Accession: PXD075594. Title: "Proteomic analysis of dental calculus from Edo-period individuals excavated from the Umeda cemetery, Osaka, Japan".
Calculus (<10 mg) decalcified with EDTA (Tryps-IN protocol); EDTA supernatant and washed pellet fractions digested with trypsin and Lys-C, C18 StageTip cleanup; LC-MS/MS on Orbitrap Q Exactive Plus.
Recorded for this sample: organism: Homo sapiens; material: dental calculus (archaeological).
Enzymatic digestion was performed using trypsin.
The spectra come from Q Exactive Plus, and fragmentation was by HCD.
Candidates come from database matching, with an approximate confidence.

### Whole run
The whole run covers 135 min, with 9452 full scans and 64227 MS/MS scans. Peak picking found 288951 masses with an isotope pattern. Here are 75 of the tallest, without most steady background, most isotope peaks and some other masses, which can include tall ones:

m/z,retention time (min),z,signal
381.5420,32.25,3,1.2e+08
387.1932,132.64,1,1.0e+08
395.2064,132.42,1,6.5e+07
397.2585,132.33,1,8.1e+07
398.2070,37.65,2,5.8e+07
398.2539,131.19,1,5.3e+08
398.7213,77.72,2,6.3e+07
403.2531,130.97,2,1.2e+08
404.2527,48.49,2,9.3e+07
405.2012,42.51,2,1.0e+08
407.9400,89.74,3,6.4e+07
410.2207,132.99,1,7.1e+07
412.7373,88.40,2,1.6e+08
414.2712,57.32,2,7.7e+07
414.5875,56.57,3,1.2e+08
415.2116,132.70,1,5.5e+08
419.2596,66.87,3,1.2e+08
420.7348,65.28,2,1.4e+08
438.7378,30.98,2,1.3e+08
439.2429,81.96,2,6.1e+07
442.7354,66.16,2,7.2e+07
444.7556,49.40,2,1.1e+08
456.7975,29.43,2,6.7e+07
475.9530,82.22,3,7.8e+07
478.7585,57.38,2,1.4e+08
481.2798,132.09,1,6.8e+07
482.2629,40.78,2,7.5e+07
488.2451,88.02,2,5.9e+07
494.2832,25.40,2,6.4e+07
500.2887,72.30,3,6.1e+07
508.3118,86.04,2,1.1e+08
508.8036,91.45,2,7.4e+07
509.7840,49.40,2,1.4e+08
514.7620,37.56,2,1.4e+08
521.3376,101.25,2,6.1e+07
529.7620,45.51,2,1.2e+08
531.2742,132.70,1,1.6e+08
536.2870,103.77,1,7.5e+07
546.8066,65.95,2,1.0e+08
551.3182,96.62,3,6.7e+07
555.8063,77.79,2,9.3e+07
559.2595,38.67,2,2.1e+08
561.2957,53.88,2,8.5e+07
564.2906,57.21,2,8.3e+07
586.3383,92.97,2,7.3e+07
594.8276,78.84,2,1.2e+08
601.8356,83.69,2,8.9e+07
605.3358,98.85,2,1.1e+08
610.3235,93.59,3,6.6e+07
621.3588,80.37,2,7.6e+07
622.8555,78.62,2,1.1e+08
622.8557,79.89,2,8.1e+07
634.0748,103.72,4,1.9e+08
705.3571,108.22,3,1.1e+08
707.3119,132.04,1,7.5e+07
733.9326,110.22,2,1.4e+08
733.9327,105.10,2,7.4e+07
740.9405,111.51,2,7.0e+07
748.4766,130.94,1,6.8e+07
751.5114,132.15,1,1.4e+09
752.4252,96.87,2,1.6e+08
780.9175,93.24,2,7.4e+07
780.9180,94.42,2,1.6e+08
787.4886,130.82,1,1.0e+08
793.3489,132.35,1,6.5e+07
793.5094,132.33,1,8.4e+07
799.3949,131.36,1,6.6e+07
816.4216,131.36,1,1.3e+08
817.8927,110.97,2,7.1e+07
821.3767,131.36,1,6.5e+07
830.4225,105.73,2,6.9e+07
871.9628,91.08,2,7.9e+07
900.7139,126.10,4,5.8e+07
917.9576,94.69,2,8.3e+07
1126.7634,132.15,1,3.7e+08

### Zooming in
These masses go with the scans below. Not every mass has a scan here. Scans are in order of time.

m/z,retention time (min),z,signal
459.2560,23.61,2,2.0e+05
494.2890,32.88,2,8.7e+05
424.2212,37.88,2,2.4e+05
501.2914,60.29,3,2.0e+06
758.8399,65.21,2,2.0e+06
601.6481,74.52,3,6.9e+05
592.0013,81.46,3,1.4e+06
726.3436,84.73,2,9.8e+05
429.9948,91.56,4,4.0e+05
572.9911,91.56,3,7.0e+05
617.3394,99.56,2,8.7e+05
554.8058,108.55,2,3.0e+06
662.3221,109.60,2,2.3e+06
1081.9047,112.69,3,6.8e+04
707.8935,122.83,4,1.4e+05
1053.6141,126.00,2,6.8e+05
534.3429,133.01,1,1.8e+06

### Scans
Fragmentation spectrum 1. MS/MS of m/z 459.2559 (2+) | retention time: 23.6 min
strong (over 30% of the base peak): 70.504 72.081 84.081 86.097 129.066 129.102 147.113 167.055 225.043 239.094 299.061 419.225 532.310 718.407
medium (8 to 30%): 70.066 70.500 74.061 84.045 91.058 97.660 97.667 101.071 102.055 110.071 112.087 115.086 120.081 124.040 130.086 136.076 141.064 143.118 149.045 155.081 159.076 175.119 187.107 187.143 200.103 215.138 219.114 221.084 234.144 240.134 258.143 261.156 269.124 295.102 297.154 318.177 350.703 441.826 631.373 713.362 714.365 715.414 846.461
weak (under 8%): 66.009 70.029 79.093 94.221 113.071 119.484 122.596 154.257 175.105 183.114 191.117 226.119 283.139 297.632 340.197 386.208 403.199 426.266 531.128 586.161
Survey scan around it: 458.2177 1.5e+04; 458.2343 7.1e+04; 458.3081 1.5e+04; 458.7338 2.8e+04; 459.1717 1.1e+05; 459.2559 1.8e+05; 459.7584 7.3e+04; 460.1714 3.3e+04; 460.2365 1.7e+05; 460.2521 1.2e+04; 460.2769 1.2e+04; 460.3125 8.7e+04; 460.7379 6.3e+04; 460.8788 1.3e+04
Best hit: AGASVITGNK [firm]
Labelled peaks:
mz,ion
147.11,y1
261.16,y2
318.18,y3
419.23,y4
532.31,y5
631.37,y6
718.41,y7
846.46,y9
129.07,b2
200.10,b3
129.10,y1-H2O
130.09,y1-NH3
258.14,y5-NH3++
350.70,y7-H2O++
269.12,b4-H2O
101.07,a2
72.08,imm V
74.06,imm T
84.08,imm K-NH3
86.10,imm L/I

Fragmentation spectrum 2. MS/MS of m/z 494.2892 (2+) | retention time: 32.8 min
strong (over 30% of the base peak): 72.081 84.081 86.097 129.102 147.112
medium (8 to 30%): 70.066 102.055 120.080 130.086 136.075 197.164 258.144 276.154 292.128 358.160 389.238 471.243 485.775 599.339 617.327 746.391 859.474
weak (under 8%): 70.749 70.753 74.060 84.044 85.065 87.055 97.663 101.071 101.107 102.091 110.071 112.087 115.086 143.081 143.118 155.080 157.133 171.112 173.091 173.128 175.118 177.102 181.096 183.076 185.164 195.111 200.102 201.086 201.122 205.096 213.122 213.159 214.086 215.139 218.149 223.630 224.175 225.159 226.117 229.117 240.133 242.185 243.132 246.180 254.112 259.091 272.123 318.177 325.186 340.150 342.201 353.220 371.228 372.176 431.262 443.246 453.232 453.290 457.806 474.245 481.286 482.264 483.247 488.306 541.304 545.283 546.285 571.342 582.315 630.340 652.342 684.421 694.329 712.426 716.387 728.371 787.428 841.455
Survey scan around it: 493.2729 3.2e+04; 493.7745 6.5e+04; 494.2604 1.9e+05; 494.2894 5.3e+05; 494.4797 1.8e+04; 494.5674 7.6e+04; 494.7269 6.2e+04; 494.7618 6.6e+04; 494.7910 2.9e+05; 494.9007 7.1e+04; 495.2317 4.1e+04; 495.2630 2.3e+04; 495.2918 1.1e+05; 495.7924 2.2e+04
Best hit: KLEDLLEK [fair]; alternatively KILDELEK [speculative]
Labelled peaks (top candidate):
mz,ion
147.11,y1
276.15,y2
389.24,y3
746.39,y6
859.47,y7
242.19,b2
371.23,b3
599.34,b5
712.43,b6
841.46,b7
129.10,y1-H2O
130.09,y1-NH3
258.14,y2-H2O
224.18,b2-H2O
225.16,b2-NH3
353.22,b3-H2O
582.32,b5-NH3
101.11,a1
571.34,a5
485.78,parent-NH3++
340.15,LED-H2O internal
342.20,DLL internal
358.16,LED internal
471.24,LEDL internal
84.04,imm E-H2O
84.08,imm K-NH3
86.10,imm L/I
102.06,imm E

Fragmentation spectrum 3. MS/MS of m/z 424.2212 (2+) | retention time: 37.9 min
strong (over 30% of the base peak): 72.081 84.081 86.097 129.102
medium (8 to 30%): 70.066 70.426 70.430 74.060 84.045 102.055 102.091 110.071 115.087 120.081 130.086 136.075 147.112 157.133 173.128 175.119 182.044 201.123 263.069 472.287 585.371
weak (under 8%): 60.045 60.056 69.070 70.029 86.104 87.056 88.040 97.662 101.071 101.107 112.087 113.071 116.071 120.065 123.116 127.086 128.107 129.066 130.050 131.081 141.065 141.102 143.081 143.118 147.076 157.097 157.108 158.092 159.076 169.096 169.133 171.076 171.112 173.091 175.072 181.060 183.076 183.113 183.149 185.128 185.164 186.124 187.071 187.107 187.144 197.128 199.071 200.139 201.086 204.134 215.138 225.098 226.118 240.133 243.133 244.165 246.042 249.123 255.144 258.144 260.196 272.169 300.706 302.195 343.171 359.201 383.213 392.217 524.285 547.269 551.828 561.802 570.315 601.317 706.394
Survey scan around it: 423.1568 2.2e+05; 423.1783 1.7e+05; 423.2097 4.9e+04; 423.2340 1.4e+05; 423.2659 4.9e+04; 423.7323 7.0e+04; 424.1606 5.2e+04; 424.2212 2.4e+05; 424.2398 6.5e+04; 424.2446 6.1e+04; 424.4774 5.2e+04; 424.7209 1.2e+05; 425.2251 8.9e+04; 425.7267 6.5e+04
Best hit: DM(+15.99)ILSPR [fair]
Labelled peaks:
mz,ion
175.12,y1
272.17,y2
359.20,y3
472.29,y4
585.37,y5
263.07,b2
157.11,y1-H2O
158.09,y1-NH3
255.14,y2-NH3
199.07,b2-CH4SO
88.04,a1
60.05,imm S
70.07,imm P
86.10,imm L/I
112.09,imm R-NH3

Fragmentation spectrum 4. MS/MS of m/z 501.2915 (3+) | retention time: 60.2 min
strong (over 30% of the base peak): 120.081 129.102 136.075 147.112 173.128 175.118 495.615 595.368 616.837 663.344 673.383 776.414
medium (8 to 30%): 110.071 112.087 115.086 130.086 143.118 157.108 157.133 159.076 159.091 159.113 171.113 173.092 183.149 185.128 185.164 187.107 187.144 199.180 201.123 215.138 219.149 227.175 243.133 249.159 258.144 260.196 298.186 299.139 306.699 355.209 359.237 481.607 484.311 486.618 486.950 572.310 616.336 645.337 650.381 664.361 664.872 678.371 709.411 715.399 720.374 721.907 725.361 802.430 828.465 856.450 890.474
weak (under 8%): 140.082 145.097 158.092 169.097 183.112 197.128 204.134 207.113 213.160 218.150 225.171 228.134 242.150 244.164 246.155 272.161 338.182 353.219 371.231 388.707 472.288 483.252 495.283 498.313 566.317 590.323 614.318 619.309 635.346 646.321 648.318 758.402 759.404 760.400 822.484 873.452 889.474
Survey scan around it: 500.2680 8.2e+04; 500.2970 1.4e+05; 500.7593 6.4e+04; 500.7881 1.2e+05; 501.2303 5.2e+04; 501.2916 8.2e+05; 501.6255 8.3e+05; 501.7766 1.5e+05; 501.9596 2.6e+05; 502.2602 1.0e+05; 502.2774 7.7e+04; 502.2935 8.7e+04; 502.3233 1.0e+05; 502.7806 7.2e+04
Best hit: RITEYLNPRIAR [firm]
Labelled peaks:
mz,ion
175.12,y1
246.16,y2
359.24,y3
306.70,y5++
566.32,y9++
616.84,y10++
673.38,y11++
663.34,b5
890.47,b7
572.31,b9++
157.11,y1-H2O
158.09,y1-NH3
498.31,y4-NH3
595.37,y5-NH3
298.19,y5-NH3++
709.41,y6-NH3
355.21,y6-NH3++
822.48,y7-NH3
664.87,y11-NH3++
483.25,b4-NH3
645.34,b5-H2O
646.32,b5-NH3
759.40,b6-NH3
873.45,b7-NH3
635.35,a5
495.28,parent-H2O+++
495.62,parent-NH3+++
112.09,imm R-NH3
136.08,imm Y

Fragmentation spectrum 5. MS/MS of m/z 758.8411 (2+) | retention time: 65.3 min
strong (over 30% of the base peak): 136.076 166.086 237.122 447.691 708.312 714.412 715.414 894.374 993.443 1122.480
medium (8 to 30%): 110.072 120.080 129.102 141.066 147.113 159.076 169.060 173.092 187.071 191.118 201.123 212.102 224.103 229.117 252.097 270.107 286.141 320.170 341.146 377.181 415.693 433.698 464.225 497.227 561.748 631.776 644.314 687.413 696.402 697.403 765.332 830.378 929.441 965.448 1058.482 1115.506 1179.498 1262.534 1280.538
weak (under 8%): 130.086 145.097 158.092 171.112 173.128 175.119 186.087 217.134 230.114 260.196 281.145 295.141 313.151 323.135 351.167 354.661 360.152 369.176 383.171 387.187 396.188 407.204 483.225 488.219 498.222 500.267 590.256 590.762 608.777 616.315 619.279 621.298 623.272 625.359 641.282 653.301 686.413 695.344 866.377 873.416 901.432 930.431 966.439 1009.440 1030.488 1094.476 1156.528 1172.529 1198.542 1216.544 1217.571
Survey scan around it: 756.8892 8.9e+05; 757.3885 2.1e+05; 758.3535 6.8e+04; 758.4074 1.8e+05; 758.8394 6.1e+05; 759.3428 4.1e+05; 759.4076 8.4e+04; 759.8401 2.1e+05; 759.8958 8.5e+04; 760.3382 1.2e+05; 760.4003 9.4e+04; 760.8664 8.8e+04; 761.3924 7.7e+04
Best hit: RYSGPM(+15.99)GEVEGTAF [firm]
Labelled peaks:
mz,ion
166.09,y1
237.12,y2
320.17,b2
407.20,b3
464.23,b4
708.31,b6
765.33,b7
383.17,b7++
894.37,b8
447.69,b8++
993.44,b9
497.23,b9++
1122.48,b10
561.75,b10++
1179.50,b11
590.26,b11++
377.18,y4-H2O
644.31,b6-CH4SO
830.38,b8-CH4SO
929.44,b9-CH4SO
488.22,b9-H2O++
1058.48,b10-CH4SO
1115.51,b11-CH4SO
1262.53,b12-H2O
631.78,b12-H2O++
866.38,a8
965.45,a9
212.10,GTA-H2O internal
230.11,GTA internal
286.14,GEV internal
387.19,VEGT internal
120.08,imm F
136.08,imm Y
590.76,b11++ M+1

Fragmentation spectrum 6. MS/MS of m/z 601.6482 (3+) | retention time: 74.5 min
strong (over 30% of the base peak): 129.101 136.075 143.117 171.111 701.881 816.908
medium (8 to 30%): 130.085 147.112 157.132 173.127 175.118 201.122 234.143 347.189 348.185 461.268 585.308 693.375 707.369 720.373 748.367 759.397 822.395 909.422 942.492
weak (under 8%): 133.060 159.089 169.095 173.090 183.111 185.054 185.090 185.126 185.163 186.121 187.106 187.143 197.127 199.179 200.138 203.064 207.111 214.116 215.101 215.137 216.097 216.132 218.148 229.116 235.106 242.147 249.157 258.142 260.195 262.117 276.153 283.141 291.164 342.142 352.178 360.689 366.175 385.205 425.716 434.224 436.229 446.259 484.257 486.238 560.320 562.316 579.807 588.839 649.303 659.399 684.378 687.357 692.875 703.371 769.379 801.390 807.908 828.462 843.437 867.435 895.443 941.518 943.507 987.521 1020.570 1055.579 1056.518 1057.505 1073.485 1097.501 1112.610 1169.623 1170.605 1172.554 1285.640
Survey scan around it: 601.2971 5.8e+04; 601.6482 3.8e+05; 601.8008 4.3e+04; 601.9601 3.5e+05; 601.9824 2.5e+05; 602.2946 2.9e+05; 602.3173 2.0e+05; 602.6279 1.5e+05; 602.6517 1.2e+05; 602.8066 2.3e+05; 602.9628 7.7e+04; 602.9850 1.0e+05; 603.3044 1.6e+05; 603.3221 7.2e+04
Best hit: AVN(+0.98)N(+0.98)PERPYTVVLGGSK [firm]
Labelled peaks:
mz,ion
147.11,y1
234.14,y2
291.16,y3
348.19,y4
461.27,y5
659.40,y7
1020.57,y10
588.84,y11++
701.88,y13++
759.40,y14++
816.91,y15++
171.11,b2
129.10,y1-H2O
130.09,y1-NH3
216.13,y2-H2O
692.88,y13-H2O++
693.38,y13-NH3++
807.91,y15-H2O++
748.37,b14-NH3++
143.12,a2
258.14,a3
173.13,TV-CO internal
183.11,TV-H2O internal
187.11,VN(+0.98)-CO internal
201.12,TV internal
215.10,VN(+0.98) internal
136.08,imm Y

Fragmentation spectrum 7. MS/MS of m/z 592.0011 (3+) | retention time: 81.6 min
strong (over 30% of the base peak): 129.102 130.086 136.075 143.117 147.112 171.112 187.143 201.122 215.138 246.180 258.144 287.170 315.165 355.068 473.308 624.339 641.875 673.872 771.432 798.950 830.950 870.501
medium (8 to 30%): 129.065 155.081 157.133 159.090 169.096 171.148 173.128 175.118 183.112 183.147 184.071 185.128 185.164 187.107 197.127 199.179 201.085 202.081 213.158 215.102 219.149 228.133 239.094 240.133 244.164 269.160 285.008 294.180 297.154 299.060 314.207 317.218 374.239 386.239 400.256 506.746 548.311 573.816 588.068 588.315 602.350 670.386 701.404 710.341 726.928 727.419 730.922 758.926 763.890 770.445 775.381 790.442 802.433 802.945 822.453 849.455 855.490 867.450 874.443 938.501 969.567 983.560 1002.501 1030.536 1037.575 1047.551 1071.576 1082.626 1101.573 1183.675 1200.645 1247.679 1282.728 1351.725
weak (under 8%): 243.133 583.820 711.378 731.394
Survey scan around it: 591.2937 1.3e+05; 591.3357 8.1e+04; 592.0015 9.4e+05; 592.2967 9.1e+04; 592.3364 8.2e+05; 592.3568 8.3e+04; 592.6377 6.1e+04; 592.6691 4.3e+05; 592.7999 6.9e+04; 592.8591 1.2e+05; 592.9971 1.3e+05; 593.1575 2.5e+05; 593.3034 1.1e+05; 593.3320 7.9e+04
Best hit: IGSGLVTVM(+15.99)VRGDVGAVK [firm]
Labelled peaks:
mz,ion
147.11,y1
246.18,y2
317.22,y3
374.24,y4
473.31,y5
1047.55,y10
573.82,y11++
1247.68,y12
624.34,y12++
673.87,y13++
758.93,y15++
802.43,y16++
830.95,y17++
171.11,b2
258.14,b3
315.17,b4
129.10,y1-H2O
130.09,y1-NH3
983.56,y10-CH4SO
1030.54,y10-NH3
1082.63,y11-CH4SO
1183.68,y12-CH4SO
641.88,y13-CH4SO++
726.93,y15-CH4SO++
770.45,y16-CH4SO++
798.95,y17-CH4SO++
240.13,b3-H2O
297.15,b4-H2O
143.12,a2
287.17,a4
184.07,GSG-H2O internal
202.08,GSG internal
228.13,VGA internal
314.21,LVT internal

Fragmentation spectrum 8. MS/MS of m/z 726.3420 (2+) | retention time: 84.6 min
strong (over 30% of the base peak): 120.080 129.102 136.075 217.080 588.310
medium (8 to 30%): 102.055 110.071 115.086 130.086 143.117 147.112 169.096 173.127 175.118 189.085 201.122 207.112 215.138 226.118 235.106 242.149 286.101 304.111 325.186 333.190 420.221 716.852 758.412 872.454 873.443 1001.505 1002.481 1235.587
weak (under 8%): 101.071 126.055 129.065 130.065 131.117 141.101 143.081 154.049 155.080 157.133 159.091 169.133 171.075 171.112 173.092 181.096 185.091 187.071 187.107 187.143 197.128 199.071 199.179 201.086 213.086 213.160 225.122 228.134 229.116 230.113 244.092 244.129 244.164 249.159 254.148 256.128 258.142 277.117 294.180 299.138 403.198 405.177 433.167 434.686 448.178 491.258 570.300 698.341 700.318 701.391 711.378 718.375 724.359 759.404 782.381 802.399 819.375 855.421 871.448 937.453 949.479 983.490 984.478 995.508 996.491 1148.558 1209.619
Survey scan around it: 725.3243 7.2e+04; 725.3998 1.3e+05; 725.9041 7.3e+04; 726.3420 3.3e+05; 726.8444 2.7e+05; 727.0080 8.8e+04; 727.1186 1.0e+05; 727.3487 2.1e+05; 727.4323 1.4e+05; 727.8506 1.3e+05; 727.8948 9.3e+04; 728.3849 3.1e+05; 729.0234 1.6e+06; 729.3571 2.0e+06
Best hit: SESFENGIPASWK [firm]
Labelled peaks:
mz,ion
147.11,y1
333.19,y2
420.22,y3
491.26,y4
588.31,y5
701.39,y6
758.41,y7
872.45,y8
1001.51,y9
1148.56,y10
1235.59,y11
217.08,b2
304.11,b3
129.10,y1-H2O
130.09,y1-NH3
403.20,y3-NH3
570.30,y5-H2O
855.42,y8-NH3
983.49,y9-H2O
984.48,y9-NH3
199.07,b2-H2O
286.10,b3-H2O
433.17,b4-H2O
189.09,a2
141.10,PA-CO internal
143.12,GI-CO internal
169.10,PA internal
171.11,GI internal
207.11,SF-CO internal
235.11,SF internal
244.09,EN internal
256.13,PAS internal
277.12,FE internal
448.18,FENG internal
102.06,imm E
120.08,imm F
159.09,imm W

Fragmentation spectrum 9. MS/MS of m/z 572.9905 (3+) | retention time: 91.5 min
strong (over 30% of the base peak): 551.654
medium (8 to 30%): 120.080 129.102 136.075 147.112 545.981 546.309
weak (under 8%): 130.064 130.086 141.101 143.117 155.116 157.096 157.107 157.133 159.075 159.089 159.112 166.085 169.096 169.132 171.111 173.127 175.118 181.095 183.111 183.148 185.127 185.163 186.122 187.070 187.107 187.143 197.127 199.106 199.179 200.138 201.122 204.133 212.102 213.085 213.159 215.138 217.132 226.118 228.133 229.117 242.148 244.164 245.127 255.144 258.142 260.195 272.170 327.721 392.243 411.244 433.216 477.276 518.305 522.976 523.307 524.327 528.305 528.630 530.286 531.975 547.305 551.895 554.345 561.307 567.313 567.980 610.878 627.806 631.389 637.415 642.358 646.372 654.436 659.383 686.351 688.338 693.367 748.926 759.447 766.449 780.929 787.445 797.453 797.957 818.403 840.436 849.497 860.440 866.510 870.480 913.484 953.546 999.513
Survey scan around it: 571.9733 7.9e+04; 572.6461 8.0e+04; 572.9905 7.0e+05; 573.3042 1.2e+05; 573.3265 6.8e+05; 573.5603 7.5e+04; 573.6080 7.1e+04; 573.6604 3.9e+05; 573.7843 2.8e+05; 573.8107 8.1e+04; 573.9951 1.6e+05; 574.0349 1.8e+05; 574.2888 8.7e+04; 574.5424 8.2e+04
Best hit: RFEILQM(+15.99)ELLRPR [firm]
Labelled peaks:
mz,ion
175.12,y1
272.17,y2
654.44,y5
327.72,y5++
392.24,y6++
780.93,y12++
433.22,b3
546.31,b4
659.38,b5
787.45,b6
157.11,y1-H2O
255.14,y2-NH3
411.24,y3-NH3
524.33,y4-NH3
637.42,y5-NH3
766.45,y6-NH3
913.48,y7-NH3
748.93,y12-CH4SO++
642.36,b5-NH3
870.48,b7-CH4SO
518.31,a4
631.39,a5
759.45,a6
551.65,parent-CH4SO+++
567.31,parent-NH3+++
120.08,imm F

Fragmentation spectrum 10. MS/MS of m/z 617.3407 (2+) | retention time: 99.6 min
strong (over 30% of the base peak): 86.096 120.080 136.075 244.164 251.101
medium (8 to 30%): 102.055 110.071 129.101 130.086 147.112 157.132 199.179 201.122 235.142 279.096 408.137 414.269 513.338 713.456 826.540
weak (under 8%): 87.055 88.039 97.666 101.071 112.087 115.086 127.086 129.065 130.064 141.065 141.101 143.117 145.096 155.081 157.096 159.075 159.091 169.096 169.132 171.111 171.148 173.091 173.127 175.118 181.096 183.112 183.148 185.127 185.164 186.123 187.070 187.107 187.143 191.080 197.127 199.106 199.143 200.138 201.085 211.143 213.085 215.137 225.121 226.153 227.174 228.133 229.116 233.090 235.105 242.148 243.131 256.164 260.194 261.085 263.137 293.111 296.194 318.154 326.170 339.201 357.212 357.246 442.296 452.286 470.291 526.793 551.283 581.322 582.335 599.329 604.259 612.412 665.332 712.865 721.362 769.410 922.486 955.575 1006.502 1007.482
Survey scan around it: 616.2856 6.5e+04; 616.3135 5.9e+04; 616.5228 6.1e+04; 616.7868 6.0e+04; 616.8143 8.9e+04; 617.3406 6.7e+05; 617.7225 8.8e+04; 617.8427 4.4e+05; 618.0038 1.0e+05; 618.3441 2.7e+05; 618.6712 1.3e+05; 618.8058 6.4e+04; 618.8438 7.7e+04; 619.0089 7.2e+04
Best hit: DYELTVVGLPK [firm]
Labelled peaks:
mz,ion
147.11,y1
244.16,y2
357.25,y3
414.27,y4
513.34,y5
713.46,y7
826.54,y8
955.58,y9
279.10,b2
408.14,b3
129.10,y1-H2O
130.09,y1-NH3
226.15,y2-H2O
261.09,b2-H2O
604.26,b5-H2O
88.04,a1
251.10,a2
143.12,GL-CO internal
157.10,VG internal
171.11,GL internal
171.15,VV-CO internal
173.13,TV-CO internal
183.11,TV-H2O internal
183.15,LP-CO internal
187.14,LT-CO internal
197.13,LT-H2O internal
199.14,VV internal
201.12,TV internal
211.14,LP internal
215.14,LT internal
225.12,EL-H2O internal
243.13,EL internal
256.16,VVG internal
293.11,YE internal
357.21,TVVG internal
86.10,imm L/I
102.06,imm E
136.08,imm Y

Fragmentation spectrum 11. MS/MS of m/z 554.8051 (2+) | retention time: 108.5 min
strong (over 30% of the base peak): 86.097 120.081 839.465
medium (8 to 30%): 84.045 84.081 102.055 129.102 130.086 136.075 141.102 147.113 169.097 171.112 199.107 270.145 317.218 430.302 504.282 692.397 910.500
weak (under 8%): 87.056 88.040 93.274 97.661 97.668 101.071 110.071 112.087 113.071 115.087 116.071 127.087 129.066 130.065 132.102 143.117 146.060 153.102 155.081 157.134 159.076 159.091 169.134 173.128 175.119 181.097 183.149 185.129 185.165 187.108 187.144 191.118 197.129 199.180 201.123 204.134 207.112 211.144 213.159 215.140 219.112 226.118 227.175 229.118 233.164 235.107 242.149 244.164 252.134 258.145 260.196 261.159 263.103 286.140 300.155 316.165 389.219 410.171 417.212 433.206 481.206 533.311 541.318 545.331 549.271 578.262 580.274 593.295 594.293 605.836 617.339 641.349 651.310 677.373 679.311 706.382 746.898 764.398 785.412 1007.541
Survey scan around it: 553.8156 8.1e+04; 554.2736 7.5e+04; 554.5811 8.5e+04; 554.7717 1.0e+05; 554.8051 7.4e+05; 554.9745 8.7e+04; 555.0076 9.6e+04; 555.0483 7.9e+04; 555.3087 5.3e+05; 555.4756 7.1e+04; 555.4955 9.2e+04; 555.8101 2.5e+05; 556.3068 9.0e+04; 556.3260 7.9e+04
Best hit: TPAFFDLGLK [firm]
Labelled peaks:
mz,ion
147.11,y1
260.20,y2
317.22,y3
430.30,y4
545.33,y5
692.40,y6
839.47,y7
910.50,y8
504.28,y9++
199.11,b2
270.15,b3
417.21,b4
679.31,b6
129.10,y1-H2O
130.09,y1-NH3
181.10,b2-H2O
252.13,b3-H2O
171.11,a2
242.15,a3
389.22,a4
651.31,a6
141.10,PA-CO internal
169.10,PA internal
191.12,AF-CO internal
201.12,DL-CO internal
219.11,AF internal
229.12,DL internal
235.11,FD-CO internal
263.10,FD internal
286.14,DLG internal
316.17,PAF internal
410.17,FFD internal
433.21,FDLG internal
481.21,AFFD internal
578.26,PAFFD internal
84.08,imm K-NH3
86.10,imm L/I
88.04,imm D
120.08,imm F

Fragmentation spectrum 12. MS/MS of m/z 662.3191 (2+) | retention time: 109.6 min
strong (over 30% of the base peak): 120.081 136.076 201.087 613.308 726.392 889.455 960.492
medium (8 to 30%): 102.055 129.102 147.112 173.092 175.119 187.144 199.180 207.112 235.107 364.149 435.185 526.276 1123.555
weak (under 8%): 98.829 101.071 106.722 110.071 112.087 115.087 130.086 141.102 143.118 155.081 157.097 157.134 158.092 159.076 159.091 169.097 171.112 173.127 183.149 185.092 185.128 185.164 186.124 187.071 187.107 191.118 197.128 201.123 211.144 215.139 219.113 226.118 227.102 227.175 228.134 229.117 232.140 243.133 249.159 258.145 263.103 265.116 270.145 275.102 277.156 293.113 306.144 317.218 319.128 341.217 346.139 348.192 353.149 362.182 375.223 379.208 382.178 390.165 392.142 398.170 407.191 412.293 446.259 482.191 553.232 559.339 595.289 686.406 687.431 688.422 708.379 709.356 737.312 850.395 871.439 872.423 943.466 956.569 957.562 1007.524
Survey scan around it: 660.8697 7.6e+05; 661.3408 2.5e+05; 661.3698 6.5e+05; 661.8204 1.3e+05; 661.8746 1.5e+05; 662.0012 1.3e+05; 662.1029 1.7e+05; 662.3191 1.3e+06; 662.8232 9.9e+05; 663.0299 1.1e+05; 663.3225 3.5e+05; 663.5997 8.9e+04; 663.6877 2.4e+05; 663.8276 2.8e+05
Best hit: AEYAYLSFFGR [good]; alternatively EAYAYLSFFGR [speculative]
Labelled peaks (top candidate):
mz,ion
175.12,y1
232.14,y2
379.21,y3
526.28,y4
613.31,y5
726.39,y6
889.46,y7
960.49,y8
1123.56,y9
201.09,b2
364.15,b3
435.19,b4
158.09,y1-NH3
362.18,y3-NH3
708.38,y6-H2O
871.44,y7-H2O
872.42,y7-NH3
943.47,y8-NH3
346.14,b3-H2O
173.09,a2
407.19,a4
173.13,LS-CO internal
201.12,LS internal
207.11,YA-CO internal
235.11,YA internal
249.16,YL-CO internal
265.12,EY-CO internal
275.10,EY-H2O internal
277.16,YL internal
293.11,EY internal
348.19,AYL internal
382.18,SFF internal
398.17,YAY internal
102.06,imm E
112.09,imm R-NH3
120.08,imm F
136.08,imm Y

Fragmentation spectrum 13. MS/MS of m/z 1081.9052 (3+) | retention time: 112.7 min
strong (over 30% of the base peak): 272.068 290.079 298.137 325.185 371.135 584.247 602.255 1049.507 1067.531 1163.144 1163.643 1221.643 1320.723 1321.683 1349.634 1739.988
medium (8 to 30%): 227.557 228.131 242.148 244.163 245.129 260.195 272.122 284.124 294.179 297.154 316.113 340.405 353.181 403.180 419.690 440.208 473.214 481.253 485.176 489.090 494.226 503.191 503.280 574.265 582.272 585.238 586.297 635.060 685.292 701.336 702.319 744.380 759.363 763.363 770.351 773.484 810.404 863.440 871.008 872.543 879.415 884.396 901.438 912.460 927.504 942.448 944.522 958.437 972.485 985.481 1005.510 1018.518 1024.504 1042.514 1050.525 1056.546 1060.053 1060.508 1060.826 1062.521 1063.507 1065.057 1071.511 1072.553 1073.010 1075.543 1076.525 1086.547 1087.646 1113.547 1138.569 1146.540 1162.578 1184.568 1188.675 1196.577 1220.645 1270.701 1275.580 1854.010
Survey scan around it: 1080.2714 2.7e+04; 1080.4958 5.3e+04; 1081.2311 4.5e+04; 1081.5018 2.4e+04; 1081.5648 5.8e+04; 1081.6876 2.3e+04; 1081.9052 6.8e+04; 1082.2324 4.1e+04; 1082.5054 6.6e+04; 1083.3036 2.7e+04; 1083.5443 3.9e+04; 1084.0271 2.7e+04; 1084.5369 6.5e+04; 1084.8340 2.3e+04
Best hit: EC(+57.02)VNVTVDPVQFNPVQNLTGSAVGQKVTLK via the M+2 peak [good]
Labelled peaks:
mz,ion
260.20,y2
773.48,y7
872.54,y8
1087.65,y11
1188.68,y12
1739.99,y17
1854.01,y18
927.50,y18++
1163.14,y22++
1220.65,y23++
1320.72,y25++
290.08,b2
503.19,b4
602.26,b5
1113.55,b10
272.07,b2-H2O
371.14,b3-H2O
485.18,b4-H2O
584.25,b5-H2O
585.24,b5-NH3
685.29,b6-H2O
574.27,a5
1075.54,parent-NH3+++
228.13,AVG internal
325.19,PVQ internal
440.21,DPVQ internal
473.21,C(+57.02)VNV internal
586.30,PVQFN internal
1163.64,y22++ M+1

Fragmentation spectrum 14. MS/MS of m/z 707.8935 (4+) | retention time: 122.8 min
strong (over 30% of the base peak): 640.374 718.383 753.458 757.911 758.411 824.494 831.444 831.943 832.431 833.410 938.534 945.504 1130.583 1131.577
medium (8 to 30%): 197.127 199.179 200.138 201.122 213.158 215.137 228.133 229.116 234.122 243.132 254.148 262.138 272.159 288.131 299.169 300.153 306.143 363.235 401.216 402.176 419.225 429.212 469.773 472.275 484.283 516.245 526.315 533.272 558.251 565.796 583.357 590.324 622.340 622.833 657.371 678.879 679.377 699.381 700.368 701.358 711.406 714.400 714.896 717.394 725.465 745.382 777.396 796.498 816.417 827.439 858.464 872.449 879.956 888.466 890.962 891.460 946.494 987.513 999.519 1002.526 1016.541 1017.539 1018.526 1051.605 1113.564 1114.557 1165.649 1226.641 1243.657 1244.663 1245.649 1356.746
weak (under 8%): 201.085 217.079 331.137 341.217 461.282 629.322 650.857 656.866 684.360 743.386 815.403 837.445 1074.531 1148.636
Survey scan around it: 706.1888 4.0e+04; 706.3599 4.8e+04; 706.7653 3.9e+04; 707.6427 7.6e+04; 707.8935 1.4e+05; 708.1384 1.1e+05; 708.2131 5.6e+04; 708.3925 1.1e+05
Best hit: not identified

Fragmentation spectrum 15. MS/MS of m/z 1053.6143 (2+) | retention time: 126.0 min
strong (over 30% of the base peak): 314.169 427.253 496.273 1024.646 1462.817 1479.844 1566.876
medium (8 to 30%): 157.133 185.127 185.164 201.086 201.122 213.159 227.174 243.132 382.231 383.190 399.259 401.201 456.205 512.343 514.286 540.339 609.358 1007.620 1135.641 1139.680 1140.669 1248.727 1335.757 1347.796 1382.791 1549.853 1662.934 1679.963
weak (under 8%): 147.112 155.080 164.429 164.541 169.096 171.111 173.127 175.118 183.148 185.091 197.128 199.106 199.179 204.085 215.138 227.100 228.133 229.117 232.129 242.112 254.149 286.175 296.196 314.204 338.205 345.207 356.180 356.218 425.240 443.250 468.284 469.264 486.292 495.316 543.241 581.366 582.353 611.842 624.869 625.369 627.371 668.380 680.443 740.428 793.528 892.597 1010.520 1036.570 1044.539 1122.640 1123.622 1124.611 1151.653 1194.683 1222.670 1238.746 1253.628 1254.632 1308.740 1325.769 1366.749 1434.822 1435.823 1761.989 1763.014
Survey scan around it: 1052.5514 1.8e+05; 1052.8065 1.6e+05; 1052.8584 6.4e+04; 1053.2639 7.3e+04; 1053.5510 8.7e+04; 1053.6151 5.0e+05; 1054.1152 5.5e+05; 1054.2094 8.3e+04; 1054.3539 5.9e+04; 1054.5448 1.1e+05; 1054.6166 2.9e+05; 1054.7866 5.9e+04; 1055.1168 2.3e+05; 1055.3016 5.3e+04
Best hit: IAELLSPGSVDPLTRLVLVN [firm]
Labelled peaks:
mz,ion
232.13,y2
345.21,y3
1024.65,y9
1139.68,y10
1238.75,y11
1325.77,y12
1382.79,y13
1479.84,y14
740.43,y14++
1566.88,y15
1679.96,y16
185.13,b2
314.17,b3
427.25,b4
540.34,b5
627.37,b6
1549.85,b15
1662.93,b16
1761.99,b17
1007.62,y9-NH3
1122.64,y10-NH3
1308.74,y12-NH3
1462.82,y14-NH3
609.36,b6-H2O
157.13,a2
286.18,a3
399.26,a4
512.34,a5
155.08,PG internal
173.13,LS-CO internal
185.09,SP internal
185.16,LV-CO internal
197.13,LT-H2O internal
199.18,LL-CO internal
201.09,AE internal
201.12,LS internal
213.16,LV internal
215.14,LT internal
227.17,LL internal
242.11,SPG internal
243.13,EL internal
296.20,LLS-H2O internal
314.20,LLS internal
338.21,ELL-H2O internal
356.22,ELL internal
425.24,VDPL internal
443.25,ELLS internal
456.21,PGSVD internal
680.44,PLTRLV internal

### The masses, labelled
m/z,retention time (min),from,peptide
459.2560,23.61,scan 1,AGASVITGNK
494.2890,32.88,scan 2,KLEDLLEK (uncertain)
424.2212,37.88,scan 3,DM(+15.99)ILSPR (uncertain)
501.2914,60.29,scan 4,RITEYLNPRIAR
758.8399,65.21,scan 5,RYSGPM(+15.99)GEVEGTAF
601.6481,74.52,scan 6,AVN(+0.98)N(+0.98)PERPYTVVLGGSK
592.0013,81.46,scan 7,IGSGLVTVM(+15.99)VRGDVGAVK
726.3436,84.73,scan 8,SESFENGIPASWK
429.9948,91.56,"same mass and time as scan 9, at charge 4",RFEILQM(+15.99)ELLRPR
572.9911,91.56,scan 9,RFEILQM(+15.99)ELLRPR
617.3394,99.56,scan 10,DYELTVVGLPK
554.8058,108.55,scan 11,TPAFFDLGLK
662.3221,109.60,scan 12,AEYAYLSFFGR
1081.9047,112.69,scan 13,EC(+57.02)VNVTVDPVQFNPVQNLTGSAVGQKVTLK via the M+2 peak
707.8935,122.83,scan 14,unassigned
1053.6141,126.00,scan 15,IAELLSPGSVDPLTRLVLVN
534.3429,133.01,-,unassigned